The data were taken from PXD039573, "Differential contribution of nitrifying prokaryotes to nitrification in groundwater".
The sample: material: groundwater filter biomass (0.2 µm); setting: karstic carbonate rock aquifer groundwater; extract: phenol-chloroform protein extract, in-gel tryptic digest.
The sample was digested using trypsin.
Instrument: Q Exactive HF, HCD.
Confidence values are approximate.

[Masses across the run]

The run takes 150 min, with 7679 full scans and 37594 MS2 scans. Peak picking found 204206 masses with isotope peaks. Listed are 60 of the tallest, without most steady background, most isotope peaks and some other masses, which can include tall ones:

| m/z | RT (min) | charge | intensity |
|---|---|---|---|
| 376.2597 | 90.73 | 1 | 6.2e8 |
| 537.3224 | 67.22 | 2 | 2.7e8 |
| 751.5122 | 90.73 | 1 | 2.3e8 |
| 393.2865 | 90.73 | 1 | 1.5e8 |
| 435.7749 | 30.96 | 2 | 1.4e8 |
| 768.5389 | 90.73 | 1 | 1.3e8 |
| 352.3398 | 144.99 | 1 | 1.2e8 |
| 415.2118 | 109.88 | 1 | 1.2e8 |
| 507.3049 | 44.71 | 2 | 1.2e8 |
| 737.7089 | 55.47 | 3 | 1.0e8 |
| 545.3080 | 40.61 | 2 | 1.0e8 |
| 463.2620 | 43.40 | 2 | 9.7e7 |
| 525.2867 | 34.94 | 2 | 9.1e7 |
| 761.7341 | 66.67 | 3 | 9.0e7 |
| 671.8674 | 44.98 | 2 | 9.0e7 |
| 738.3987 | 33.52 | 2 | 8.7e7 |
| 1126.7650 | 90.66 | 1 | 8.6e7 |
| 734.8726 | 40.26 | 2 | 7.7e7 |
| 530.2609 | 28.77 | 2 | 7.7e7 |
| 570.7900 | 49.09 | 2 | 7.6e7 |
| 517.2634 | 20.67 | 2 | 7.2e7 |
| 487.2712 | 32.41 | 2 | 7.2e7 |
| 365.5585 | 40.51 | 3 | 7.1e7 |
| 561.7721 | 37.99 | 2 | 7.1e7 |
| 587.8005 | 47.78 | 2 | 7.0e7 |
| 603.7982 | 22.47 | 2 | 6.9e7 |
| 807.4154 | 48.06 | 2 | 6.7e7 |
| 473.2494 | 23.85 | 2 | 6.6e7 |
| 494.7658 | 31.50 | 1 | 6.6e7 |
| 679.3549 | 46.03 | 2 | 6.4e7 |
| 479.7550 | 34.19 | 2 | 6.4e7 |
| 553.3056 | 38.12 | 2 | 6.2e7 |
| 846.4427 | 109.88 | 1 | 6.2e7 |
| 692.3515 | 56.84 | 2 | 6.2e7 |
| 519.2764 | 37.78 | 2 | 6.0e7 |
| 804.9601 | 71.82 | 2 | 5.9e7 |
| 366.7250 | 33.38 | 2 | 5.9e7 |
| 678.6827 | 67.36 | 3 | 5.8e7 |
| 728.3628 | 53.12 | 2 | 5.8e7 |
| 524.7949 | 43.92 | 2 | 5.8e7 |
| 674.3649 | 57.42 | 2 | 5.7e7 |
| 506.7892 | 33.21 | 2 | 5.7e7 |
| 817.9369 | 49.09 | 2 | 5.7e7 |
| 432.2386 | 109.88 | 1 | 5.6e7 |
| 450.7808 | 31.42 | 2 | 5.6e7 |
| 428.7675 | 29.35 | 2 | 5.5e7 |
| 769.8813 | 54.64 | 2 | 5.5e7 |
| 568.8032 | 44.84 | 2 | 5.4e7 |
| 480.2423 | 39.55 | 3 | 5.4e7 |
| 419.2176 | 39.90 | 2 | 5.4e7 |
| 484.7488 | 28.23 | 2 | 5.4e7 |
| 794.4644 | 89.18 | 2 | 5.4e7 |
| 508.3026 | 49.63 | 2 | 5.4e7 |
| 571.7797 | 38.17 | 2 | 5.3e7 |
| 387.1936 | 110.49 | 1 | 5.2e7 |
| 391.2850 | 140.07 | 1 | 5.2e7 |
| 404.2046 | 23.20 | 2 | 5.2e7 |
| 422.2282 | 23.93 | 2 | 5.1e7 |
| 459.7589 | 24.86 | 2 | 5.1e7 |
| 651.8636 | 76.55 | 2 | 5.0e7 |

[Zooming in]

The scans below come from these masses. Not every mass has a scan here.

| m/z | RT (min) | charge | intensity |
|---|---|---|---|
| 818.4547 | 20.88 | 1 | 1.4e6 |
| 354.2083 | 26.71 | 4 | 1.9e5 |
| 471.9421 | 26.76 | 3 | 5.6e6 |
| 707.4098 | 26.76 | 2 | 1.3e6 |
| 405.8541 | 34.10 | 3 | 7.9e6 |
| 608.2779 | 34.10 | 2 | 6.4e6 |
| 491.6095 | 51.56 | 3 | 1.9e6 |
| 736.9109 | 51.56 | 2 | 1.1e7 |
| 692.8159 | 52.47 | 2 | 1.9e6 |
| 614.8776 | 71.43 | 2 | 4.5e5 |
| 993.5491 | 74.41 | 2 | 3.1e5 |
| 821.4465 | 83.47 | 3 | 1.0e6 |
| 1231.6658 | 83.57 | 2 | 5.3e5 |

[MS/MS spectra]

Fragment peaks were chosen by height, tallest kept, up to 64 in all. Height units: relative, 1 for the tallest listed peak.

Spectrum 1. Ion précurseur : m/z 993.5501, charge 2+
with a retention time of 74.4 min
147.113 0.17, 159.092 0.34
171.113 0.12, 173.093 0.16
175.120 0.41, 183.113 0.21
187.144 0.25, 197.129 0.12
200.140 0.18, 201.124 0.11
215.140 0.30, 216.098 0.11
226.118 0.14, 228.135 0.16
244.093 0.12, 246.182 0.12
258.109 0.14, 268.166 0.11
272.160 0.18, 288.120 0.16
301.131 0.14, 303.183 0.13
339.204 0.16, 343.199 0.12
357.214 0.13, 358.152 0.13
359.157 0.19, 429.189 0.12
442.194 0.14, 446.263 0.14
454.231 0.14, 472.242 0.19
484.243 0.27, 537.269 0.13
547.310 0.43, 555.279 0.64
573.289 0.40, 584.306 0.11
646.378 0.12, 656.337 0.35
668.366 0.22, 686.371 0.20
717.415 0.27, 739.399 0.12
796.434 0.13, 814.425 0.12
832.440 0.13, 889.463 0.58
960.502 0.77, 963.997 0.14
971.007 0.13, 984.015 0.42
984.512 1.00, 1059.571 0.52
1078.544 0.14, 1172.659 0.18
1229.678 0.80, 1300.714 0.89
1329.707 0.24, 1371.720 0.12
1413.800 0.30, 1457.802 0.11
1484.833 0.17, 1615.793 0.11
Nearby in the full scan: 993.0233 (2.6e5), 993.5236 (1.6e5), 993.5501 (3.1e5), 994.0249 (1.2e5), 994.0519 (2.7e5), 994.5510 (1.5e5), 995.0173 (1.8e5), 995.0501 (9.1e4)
Proposed sequence: ESAITALQAAGLSVKAIEDV - 0.85 or other - 0.15
Marked peaks:
| m/z | ion |
|---|---|
| 272.16 | internal-SAI |
| 288.12 | b3 |
| 357.21 | internal-AITA |
| 484.24 | b5-H2O |
| 555.28 | b6-H2O |
| 573.29 | b6 |
| 668.37 | b7-H2O |
| 686.37 | b7 |
| 814.43 | b8 |
| 1172.66 | y12 |
| 1300.71 | y13 |
| 1413.80 | y14 |
| 1484.83 | y15 |

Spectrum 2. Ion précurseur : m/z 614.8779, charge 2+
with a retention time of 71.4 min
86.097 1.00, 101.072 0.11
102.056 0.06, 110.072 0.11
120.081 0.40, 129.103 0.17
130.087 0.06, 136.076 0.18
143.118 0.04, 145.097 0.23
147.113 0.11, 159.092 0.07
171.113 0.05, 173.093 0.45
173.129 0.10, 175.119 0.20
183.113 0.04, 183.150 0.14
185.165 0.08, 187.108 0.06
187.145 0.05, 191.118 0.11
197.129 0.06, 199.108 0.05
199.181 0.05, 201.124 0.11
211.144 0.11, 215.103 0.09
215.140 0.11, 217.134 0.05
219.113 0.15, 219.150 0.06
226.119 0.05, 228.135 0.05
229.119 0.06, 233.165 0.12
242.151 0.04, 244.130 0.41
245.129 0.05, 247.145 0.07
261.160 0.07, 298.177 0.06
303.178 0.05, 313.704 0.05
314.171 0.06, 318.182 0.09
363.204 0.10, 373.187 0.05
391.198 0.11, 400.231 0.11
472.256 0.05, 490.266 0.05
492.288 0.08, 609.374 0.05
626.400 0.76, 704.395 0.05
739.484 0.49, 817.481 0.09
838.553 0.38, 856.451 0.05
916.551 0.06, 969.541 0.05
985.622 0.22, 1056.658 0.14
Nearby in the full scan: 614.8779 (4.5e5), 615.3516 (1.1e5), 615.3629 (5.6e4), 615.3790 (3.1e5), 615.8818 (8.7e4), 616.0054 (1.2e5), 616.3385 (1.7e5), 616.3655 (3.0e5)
Proposed sequence: TAAFVLPILQR - 0.99
Marked peaks:
| m/z | ion |
|---|---|
| 86.10 | imm. L/I |
| 101.07 | imm. Q |
| 120.08 | imm. F |
| 145.10 | a2 |
| 173.09 | b2 |
| 175.12 | y1 |
| 183.15 | internal-LP-CO |
| 191.12 | internal-AF-CO |
| 211.14 | internal-LP |
| 219.11 | internal-AF |
| 219.15 | internal-FV-CO |
| 226.12 | b3-H2O |
| 242.15 | internal-LQ |
| 244.13 | b3 |
| 247.15 | internal-FV |
| 303.18 | y2 |
| 313.70 | y5²⁺ |
| 318.18 | internal-AFV |
| 363.20 | a4 |
| 373.19 | b4-H2O |
| 391.20 | b4 |
| 472.26 | b5-H2O |
| 490.27 | b5 |
| 609.37 | y5-NH3 |
| 626.40 | y5 |
| 739.48 | y6 |
| 838.55 | y7 |
| 985.62 | y8 |
| 1056.66 | y9 |
Likely also present: DVVVLLDSITR (2+, m/z 615.36): b2 215.10, b3 314.17, y6 704.40, y7 817.48, y8 916.55

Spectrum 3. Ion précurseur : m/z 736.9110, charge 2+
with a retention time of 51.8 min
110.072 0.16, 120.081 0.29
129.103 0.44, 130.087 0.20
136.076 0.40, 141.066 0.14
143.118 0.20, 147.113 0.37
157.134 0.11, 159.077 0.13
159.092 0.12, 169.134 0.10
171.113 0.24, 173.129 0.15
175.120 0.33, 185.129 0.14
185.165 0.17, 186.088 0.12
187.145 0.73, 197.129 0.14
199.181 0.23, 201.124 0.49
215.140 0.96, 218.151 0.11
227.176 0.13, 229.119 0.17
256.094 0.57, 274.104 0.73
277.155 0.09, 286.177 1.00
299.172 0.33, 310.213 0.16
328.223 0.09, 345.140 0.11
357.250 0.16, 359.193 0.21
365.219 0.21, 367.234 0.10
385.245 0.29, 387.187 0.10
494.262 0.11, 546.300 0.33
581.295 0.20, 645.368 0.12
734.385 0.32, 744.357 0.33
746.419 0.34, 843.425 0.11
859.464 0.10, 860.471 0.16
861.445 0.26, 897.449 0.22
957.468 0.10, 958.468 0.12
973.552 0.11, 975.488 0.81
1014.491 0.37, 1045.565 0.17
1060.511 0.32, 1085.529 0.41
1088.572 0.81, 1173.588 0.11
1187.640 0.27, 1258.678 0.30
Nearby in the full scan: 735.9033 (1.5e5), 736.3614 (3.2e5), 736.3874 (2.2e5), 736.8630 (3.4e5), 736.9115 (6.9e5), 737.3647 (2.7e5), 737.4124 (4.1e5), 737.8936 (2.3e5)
Proposed sequence: TLAVINDTVGSINR - 0.99
Marked peaks:
| m/z | ion |
|---|---|
| 143.12 | internal-AV-CO |
| 157.13 | internal-LA-CO |
| 171.11 | internal-AV |
| 173.13 | internal-TV-CO |
| 175.12 | y1 |
| 185.13 | internal-LA |
| 187.15 | a2 |
| 197.13 | b2-H2O |
| 201.12 | internal-TV |
| 215.14 | b2 |
| 286.18 | b3 |
| 357.25 | a4 |
| 367.23 | b4-H2O |
| 385.25 | b4 |
| 546.30 | y5 |
| 645.37 | y6 |
| 746.42 | y7 |
| 861.45 | y8 |
| 957.47 | y9-H2O |
| 958.47 | y9-NH3 |
| 975.49 | y9 |
| 1088.57 | y10 |
| 1187.64 | y11 |
| 1258.68 | y12 |

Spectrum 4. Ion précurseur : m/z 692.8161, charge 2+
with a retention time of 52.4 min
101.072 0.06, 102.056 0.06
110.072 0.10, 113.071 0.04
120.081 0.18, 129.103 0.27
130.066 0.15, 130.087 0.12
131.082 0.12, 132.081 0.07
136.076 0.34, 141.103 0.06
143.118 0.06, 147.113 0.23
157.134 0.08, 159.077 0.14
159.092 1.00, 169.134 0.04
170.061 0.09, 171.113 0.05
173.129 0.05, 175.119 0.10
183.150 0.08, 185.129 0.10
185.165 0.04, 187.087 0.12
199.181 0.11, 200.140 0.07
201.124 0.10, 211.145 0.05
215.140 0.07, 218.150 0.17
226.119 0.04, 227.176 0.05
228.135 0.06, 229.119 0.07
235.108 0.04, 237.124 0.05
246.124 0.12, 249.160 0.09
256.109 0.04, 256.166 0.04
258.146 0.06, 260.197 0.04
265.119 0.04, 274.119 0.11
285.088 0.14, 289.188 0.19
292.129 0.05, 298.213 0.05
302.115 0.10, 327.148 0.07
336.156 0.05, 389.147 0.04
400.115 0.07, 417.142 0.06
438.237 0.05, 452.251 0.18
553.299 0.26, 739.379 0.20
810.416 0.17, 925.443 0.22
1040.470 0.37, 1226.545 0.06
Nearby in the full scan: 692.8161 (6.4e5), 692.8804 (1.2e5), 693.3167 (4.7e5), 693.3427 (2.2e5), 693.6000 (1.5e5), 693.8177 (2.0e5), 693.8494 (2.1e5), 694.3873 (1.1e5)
Proposed sequence: ASWDDAWTYAAK - 0.99
Marked peaks:
| m/z | ion |
|---|---|
| 129.10 | y1-H2O |
| 130.09 | y1-NH3 |
| 131.08 | a2 |
| 136.08 | imm. Y |
| 147.11 | y1 |
| 159.08 | b2 |
| 159.09 | imm. W |
| 200.14 | y2-H2O |
| 201.12 | y2-NH3 |
| 218.15 | y2 |
| 235.11 | internal-YA |
| 237.12 | internal-TY-CO |
| 246.12 | internal-SW-CO |
| 256.11 | internal-SW-H2O |
| 265.12 | internal-TY |
| 274.12 | internal-SW |
| 289.19 | y3 |
| 302.12 | internal-WD |
| 327.15 | b3-H2O |
| 336.16 | internal-TYA |
| 389.15 | internal-SWD |
| 417.14 | internal-WDD |
| 452.25 | y4 |
| 553.30 | y5 |
| 739.38 | y6 |
| 810.42 | y7 |
| 925.44 | y8 |
| 1040.47 | y9 |
| 1226.55 | y10 |

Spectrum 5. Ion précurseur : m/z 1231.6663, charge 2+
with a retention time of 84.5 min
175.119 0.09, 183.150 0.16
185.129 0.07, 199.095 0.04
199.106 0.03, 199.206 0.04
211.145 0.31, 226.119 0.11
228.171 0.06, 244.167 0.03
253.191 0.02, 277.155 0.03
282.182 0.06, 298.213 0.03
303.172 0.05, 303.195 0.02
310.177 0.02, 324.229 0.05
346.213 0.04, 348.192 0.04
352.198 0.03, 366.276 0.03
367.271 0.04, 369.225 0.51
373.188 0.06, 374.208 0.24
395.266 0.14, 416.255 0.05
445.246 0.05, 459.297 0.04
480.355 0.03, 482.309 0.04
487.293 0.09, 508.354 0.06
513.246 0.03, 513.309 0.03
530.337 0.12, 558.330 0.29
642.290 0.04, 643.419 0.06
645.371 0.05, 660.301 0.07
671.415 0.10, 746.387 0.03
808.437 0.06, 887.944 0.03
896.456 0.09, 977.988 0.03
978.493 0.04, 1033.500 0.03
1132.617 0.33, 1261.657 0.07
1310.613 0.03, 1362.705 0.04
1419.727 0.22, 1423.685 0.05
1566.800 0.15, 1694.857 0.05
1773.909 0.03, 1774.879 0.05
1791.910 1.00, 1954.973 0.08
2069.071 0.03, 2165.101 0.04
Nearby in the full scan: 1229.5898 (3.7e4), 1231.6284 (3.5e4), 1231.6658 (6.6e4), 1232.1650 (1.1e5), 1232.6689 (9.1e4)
Proposed sequence: LALPLYPQFGTEPNIYYIPPR - 0.99
Marked peaks:
| m/z | ion |
|---|---|
| 175.12 | y1 |
| 183.15 | internal-LP-CO |
| 185.13 | b2 |
| 211.15 | internal-LP |
| 226.12 | internal-PQ |
| 277.16 | internal-LY |
| 282.18 | internal-ALP |
| 298.21 | b3 |
| 324.23 | internal-LPL |
| 352.20 | y3-NH3 |
| 367.27 | a4 |
| 369.23 | y3 |
| 373.19 | internal-PQF |
| 374.21 | internal-PLY |
| 395.27 | b4 |
| 480.36 | a5 |
| 482.31 | y4 |
| 487.29 | internal-LPLY |
| 508.35 | b5 |
| 643.42 | a6 |
| 645.37 | y5 |
| 660.30 | internal-PQFGTE |
| 671.42 | b6 |
| 746.39 | internal-PLYPQF |
| 808.44 | y6 |
| 887.94 | y15-NH3²⁺ |
| 896.46 | y15²⁺ |
| 977.99 | y16²⁺ |
| 978.49 | y16²⁺ isotope |
| 1132.62 | y9 |
| 1261.66 | y10 |
| 1362.71 | y11 |
| 1419.73 | y12 |
| 1566.80 | y13 |
| 1694.86 | y14 |
| 1773.91 | y15-H2O |
| 1774.88 | y15-NH3 |
| 1791.91 | y15 |
| 1954.97 | y16 |
| 2165.10 | y18 |

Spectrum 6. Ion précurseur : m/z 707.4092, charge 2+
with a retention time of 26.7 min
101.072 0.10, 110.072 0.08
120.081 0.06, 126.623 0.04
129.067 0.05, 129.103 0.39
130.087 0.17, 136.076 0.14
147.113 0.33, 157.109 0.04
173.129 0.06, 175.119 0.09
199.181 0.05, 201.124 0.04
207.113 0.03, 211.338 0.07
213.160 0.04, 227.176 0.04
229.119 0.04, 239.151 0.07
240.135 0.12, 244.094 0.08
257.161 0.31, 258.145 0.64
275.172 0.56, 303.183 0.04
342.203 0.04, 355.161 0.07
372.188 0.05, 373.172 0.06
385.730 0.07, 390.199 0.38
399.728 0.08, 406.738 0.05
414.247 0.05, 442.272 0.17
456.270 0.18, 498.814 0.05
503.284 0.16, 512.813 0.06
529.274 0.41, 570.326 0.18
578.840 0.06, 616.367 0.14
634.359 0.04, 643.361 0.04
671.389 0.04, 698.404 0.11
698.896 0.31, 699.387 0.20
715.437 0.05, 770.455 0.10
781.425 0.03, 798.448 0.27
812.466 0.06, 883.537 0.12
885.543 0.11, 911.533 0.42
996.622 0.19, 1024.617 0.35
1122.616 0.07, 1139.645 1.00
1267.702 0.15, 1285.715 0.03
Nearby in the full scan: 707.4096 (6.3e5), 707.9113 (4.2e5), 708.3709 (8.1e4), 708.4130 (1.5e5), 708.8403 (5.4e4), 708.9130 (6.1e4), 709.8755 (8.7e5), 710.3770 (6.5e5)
Proposed sequence: RKEDGIVLIDQK - 0.99
Marked peaks:
| m/z | ion |
|---|---|
| 101.07 | imm. Q |
| 129.10 | y1-H2O |
| 130.09 | y1-NH3 |
| 147.11 | y1 |
| 199.18 | internal-LI-CO |
| 201.12 | internal-ID-CO |
| 213.16 | internal-IV |
| 227.18 | internal-LI |
| 229.12 | internal-ID |
| 244.09 | internal-DQ |
| 257.16 | y2-H2O |
| 258.15 | y2-NH3 |
| 275.17 | y2 |
| 342.20 | internal-LID |
| 372.19 | y3-H2O |
| 373.17 | y3-NH3 |
| 390.20 | y3 |
| 399.73 | b7²⁺ |
| 414.25 | b3 |
| 456.27 | b8²⁺ |
| 503.28 | y4 |
| 512.81 | b9²⁺ |
| 529.27 | b4 |
| 570.33 | b10²⁺ |
| 616.37 | y5 |
| 634.36 | b11²⁺ |
| 671.39 | a6 |
| 698.40 | parent-H2O²⁺ |
| 698.90 | parent-NH3²⁺ |
| 699.39 | b6 |
| 715.44 | y6 |
| 770.46 | a7 |
| 781.43 | b7-NH3 |
| 798.45 | b7 |
| 883.54 | a8 |
| 885.54 | y8 |
| 911.53 | b8 |
| 996.62 | a9 |
| 1024.62 | b9 |
| 1122.62 | b10-NH3 |
| 1139.65 | b10 |
| 1267.70 | b11 |

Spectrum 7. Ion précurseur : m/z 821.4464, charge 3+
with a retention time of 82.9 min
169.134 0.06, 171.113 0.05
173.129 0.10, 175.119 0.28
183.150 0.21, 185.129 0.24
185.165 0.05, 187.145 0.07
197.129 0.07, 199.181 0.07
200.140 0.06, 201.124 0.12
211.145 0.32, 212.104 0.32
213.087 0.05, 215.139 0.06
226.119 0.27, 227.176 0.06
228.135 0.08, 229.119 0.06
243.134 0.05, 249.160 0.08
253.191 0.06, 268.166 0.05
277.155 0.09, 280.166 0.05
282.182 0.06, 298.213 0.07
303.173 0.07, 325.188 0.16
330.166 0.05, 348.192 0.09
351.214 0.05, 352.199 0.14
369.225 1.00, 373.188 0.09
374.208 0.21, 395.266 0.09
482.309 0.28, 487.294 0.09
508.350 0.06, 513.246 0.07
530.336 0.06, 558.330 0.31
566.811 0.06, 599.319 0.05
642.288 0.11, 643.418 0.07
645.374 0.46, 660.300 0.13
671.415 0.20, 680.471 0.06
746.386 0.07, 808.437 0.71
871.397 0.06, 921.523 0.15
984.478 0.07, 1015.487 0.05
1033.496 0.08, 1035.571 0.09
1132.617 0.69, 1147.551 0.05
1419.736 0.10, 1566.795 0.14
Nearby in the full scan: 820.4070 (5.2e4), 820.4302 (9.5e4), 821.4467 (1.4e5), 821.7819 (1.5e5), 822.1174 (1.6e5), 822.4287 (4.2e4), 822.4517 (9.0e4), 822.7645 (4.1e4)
The same neutral mass as scan 5, at another charge, but 2 min earlier. The peaks in common include that scan's y1, y3, y4, y5, y6, y9, y12 and y13.
Proposed sequence: LALPLYPQFGTEPNIYYIPPR - 0.99
Marked peaks:
| m/z | ion |
|---|---|
| 175.12 | y1 |
| 183.15 | internal-LP-CO |
| 185.13 | b2 |
| 200.14 | internal-NI-CO |
| 211.15 | internal-LP |
| 212.10 | internal-PN |
| 226.12 | internal-PQ |
| 228.14 | internal-NI |
| 249.16 | internal-LY-CO |
| 277.16 | internal-LY |
| 282.18 | internal-ALP |
| 298.21 | b3 |
| 325.19 | internal-PNI |
| 351.21 | y3-H2O |
| 352.20 | y3-NH3 |
| 369.23 | y3 |
| 373.19 | internal-PQF |
| 374.21 | internal-PLY |
| 395.27 | b4 |
| 482.31 | y4 |
| 487.29 | internal-LPLY |
| 508.35 | b5 |
| 566.81 | y9²⁺ |
| 599.32 | internal-PLYPQ |
| 643.42 | a6 |
| 645.37 | y5 |
| 660.30 | internal-PQFGTE |
| 671.42 | b6 |
| 746.39 | internal-PLYPQF |
| 808.44 | y6 |
| 921.52 | y7 |
| 1035.57 | y8 |
| 1132.62 | y9 |
| 1419.74 | y12 |
| 1566.80 | y13 |

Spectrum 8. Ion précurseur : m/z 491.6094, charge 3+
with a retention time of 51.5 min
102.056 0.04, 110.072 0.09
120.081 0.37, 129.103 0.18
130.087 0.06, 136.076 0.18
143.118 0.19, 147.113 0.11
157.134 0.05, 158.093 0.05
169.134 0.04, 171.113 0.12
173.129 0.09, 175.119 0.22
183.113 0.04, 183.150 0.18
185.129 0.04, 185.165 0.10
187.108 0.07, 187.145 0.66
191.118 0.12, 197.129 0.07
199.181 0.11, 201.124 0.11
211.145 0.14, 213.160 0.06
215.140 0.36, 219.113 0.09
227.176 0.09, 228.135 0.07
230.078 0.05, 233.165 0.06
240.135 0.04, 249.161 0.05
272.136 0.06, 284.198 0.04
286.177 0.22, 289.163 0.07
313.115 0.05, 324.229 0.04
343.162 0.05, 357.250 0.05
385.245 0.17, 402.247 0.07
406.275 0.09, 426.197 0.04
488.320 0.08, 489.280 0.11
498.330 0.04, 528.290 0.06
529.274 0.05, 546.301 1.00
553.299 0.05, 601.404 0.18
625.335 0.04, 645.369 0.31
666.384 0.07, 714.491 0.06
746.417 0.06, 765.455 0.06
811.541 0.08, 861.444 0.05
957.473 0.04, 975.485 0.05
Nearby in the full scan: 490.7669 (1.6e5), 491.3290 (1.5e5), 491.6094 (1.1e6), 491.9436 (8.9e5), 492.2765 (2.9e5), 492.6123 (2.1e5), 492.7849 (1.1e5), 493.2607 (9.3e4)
Same neutral mass as scan 3, at another charge and at about the same time. Recurring here: scan 3's b3, b4, y1, y5, y6, y7, y8 and y9.
Proposed sequence: TLAVINDTVGSINR - 0.99
Marked peaks:
| m/z | ion |
|---|---|
| 143.12 | internal-AV-CO |
| 157.13 | internal-LA-CO |
| 158.09 | y1-NH3 |
| 171.11 | internal-AV |
| 173.13 | internal-TV-CO |
| 175.12 | y1 |
| 183.11 | internal-TV-H2O |
| 185.13 | internal-LA |
| 185.17 | internal-VI-CO |
| 187.15 | a2 |
| 197.13 | b2-H2O |
| 201.12 | internal-TV |
| 213.16 | internal-VI |
| 215.14 | b2 |
| 228.14 | internal-IN |
| 230.08 | internal-ND |
| 272.14 | y2-NH3 |
| 284.20 | internal-LAV |
| 286.18 | b3 |
| 289.16 | y2 |
| 343.16 | internal-IND |
| 357.25 | a4 |
| 385.25 | b4 |
| 402.25 | y3 |
| 489.28 | y4 |
| 498.33 | b5 |
| 528.29 | y5-H2O |
| 529.27 | y5-NH3 |
| 546.30 | y5 |
| 645.37 | y6 |
| 746.42 | y7 |
| 861.44 | y8 |
| 957.47 | y9-H2O |
| 975.49 | y9 |

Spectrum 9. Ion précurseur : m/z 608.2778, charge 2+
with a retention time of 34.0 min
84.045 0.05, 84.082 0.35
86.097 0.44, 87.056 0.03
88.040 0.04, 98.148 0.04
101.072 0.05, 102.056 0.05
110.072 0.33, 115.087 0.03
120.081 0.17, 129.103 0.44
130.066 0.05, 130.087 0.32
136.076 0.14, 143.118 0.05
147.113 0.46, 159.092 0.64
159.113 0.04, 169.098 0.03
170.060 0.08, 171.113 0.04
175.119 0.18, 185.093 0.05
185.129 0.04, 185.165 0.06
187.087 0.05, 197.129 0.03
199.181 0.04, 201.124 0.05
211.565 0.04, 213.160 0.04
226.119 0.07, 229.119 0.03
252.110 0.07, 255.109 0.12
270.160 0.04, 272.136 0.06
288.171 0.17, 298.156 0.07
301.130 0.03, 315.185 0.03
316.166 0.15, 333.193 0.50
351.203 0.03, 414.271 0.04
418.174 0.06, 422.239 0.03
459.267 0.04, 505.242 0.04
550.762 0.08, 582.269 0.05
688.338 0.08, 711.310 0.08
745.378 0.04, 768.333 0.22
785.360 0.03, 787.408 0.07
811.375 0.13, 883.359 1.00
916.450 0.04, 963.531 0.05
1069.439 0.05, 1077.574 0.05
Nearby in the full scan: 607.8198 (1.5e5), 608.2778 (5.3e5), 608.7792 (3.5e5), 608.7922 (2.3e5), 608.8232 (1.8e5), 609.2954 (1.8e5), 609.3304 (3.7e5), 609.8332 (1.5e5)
Proposed sequence: DRYFEGDWK - 0.99
Marked peaks:
| m/z | ion |
|---|---|
| 84.05 | imm. E-H2O |
| 84.08 | imm. K-NH3 |
| 88.04 | a1 |
| 102.06 | imm. E |
| 120.08 | imm. F |
| 129.10 | y1-H2O |
| 130.09 | y1-NH3 |
| 136.08 | imm. Y |
| 147.11 | y1 |
| 159.09 | imm. W |
| 255.11 | b2-NH3 |
| 272.14 | b2 |
| 315.19 | y2-H2O |
| 316.17 | y2-NH3 |
| 333.19 | y2 |
| 418.17 | b3-NH3 |
| 505.24 | y4 |
| 550.76 | y8²⁺ |
| 582.27 | b4 |
| 711.31 | b5 |
| 768.33 | b6 |
| 883.36 | b7 |
| 1069.44 | b8 |

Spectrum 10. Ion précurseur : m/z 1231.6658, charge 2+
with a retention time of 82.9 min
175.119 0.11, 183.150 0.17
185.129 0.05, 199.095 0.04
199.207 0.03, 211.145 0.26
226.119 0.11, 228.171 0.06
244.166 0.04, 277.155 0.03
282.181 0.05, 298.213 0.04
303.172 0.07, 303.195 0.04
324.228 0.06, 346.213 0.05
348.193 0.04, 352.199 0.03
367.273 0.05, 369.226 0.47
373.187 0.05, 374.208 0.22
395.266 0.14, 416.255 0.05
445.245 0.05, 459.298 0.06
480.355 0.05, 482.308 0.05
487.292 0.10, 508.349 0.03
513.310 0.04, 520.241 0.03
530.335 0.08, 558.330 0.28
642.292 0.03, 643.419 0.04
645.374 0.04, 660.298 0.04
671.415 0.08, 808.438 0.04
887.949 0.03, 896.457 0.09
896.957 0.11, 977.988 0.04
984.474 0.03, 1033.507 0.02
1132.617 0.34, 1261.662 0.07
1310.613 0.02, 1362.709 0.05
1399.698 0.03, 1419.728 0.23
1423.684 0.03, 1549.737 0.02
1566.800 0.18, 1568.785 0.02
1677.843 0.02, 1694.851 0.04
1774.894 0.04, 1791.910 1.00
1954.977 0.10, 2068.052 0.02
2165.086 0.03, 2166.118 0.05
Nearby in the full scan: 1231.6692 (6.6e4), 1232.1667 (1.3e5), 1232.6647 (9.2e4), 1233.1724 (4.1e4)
Same neutral mass as scan 7, in a different charge state and at about the same time. Shared peaks include that scan's y1, y3, y4, y5, y6, y9, y12 and y13.
Proposed sequence: LALPLYPQFGTEPNIYYIPPR - 0.99
Marked peaks:
| m/z | ion |
|---|---|
| 175.12 | y1 |
| 183.15 | internal-LP-CO |
| 185.13 | b2 |
| 211.15 | internal-LP |
| 226.12 | internal-PQ |
| 277.16 | internal-LY |
| 282.18 | internal-ALP |
| 298.21 | b3 |
| 324.23 | internal-LPL |
| 352.20 | y3-NH3 |
| 367.27 | a4 |
| 369.23 | y3 |
| 373.19 | internal-PQF |
| 374.21 | internal-PLY |
| 395.27 | b4 |
| 480.36 | a5 |
| 482.31 | y4 |
| 487.29 | internal-LPLY |
| 508.35 | b5 |
| 643.42 | a6 |
| 645.37 | y5 |
| 660.30 | internal-PQFGTE |
| 671.42 | b6 |
| 808.44 | y6 |
| 887.95 | y15-NH3²⁺ |
| 896.46 | y15²⁺ |
| 896.96 | y15²⁺ isotope |
| 977.99 | y16²⁺ |
| 1132.62 | y9 |
| 1261.66 | y10 |
| 1362.71 | y11 |
| 1419.73 | y12 |
| 1566.80 | y13 |
| 1677.84 | y14-NH3 |
| 1694.85 | y14 |
| 1774.89 | y15-NH3 |
| 1791.91 | y15 |
| 1954.98 | y16 |
| 2068.05 | y17 |

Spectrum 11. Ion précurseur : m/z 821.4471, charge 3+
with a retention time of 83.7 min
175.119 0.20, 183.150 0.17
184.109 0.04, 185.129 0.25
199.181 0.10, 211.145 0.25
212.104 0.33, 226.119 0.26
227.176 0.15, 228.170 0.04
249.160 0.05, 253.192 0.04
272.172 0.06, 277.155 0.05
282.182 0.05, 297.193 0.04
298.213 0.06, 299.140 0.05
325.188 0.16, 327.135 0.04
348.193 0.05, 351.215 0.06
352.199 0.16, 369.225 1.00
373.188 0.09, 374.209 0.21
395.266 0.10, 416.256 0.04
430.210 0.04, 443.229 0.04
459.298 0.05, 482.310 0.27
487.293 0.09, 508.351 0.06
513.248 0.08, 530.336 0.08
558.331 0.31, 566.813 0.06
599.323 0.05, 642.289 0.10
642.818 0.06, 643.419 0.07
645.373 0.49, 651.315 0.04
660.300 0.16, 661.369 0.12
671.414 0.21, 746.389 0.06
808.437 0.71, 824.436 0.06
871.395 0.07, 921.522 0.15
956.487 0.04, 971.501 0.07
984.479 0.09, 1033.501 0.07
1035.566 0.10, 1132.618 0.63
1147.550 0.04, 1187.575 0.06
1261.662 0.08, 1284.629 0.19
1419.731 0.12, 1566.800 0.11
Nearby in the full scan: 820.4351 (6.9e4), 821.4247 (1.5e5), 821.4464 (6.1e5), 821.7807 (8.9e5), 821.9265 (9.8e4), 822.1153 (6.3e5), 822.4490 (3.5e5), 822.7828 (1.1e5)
The same neutral mass as scan 5, in a different charge state. The peaks in common include scan 5's y3, y4, y5, y6, y9, y10, y12 and y13.
Proposed sequence: LALPLYPQFGTEPNIYYIPPR - 0.99
Marked peaks:
| m/z | ion |
|---|---|
| 175.12 | y1 |
| 183.15 | internal-LP-CO |
| 184.11 | internal-PN-CO |
| 185.13 | b2 |
| 211.15 | internal-LP |
| 212.10 | internal-PN |
| 226.12 | internal-PQ |
| 249.16 | internal-LY-CO |
| 272.17 | y2 |
| 277.16 | internal-LY |
| 282.18 | internal-ALP |
| 298.21 | b3 |
| 299.14 | internal-YY-CO |
| 325.19 | internal-PNI |
| 327.14 | internal-YY |
| 351.22 | y3-H2O |
| 352.20 | y3-NH3 |
| 369.23 | y3 |
| 373.19 | internal-PQF |
| 374.21 | internal-PLY |
| 395.27 | b4 |
| 430.21 | internal-PQFG |
| 482.31 | y4 |
| 487.29 | internal-LPLY |
| 508.35 | b5 |
| 566.81 | y9²⁺ |
| 599.32 | internal-PLYPQ |
| 643.42 | a6 |
| 645.37 | y5 |
| 651.32 | internal-PNIYY |
| 660.30 | internal-PQFGTE |
| 671.41 | b6 |
| 746.39 | internal-PLYPQF |
| 808.44 | y6 |
| 921.52 | y7 |
| 1035.57 | y8 |
| 1132.62 | y9 |
| 1261.66 | y10 |
| 1419.73 | y12 |
| 1566.80 | y13 |

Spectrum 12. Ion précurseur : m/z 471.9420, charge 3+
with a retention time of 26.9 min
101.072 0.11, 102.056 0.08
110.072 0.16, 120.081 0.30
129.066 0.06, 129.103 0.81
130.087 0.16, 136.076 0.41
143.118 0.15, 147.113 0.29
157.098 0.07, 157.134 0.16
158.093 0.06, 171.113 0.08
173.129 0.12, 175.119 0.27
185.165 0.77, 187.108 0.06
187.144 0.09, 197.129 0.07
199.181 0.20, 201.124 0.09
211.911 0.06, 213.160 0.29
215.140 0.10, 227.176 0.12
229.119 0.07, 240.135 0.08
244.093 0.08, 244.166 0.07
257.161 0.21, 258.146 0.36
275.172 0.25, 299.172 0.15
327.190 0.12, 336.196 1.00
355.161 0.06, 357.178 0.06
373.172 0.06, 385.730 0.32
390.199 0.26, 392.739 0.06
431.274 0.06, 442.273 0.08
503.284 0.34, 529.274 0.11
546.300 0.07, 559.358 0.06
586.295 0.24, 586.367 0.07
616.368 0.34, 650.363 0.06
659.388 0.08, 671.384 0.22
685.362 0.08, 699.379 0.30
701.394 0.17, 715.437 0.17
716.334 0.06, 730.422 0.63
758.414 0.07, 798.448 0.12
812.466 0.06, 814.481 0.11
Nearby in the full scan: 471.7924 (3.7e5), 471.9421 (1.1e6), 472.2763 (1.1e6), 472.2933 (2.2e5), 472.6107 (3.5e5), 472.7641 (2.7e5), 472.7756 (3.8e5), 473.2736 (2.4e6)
Same neutral mass as scan 6, at another charge and at about the same time. Shared peaks include that scan's b6, b7, y1, y2, y3, y4, y5 and y6.
Proposed sequence: RKEDGIVLIDQK - 0.99
Marked peaks:
| m/z | ion |
|---|---|
| 101.07 | imm. Q |
| 102.06 | imm. E |
| 129.10 | y1-H2O |
| 130.09 | y1-NH3 |
| 147.11 | y1 |
| 257.16 | y2-H2O |
| 258.15 | y2-NH3 |
| 275.17 | y2 |
| 357.18 | internal-IDQ |
| 373.17 | y3-NH3 |
| 390.20 | y3 |
| 503.28 | y4 |
| 529.27 | b4 |
| 586.30 | b5 |
| 616.37 | y5 |
| 671.38 | a6 |
| 699.38 | b6 |
| 715.44 | y6 |
| 798.45 | b7 |

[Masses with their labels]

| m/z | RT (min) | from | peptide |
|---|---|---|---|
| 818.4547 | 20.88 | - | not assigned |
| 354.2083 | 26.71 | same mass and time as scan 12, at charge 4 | RKEDGIVLIDQK |
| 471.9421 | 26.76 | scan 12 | RKEDGIVLIDQK |
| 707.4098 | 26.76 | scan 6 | RKEDGIVLIDQK |
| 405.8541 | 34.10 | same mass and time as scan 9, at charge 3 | DRYFEGDWK |
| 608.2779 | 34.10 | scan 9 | DRYFEGDWK |
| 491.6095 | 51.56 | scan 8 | TLAVINDTVGSINR |
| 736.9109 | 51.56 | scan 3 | TLAVINDTVGSINR |
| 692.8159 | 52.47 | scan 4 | ASWDDAWTYAAK |
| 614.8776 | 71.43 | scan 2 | TAAFVLPILQR |
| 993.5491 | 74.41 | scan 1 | ESAITALQAAGLSVKAIEDV |
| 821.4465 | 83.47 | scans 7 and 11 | LALPLYPQFGTEPNIYYIPPR |
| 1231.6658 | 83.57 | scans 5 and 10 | LALPLYPQFGTEPNIYYIPPR |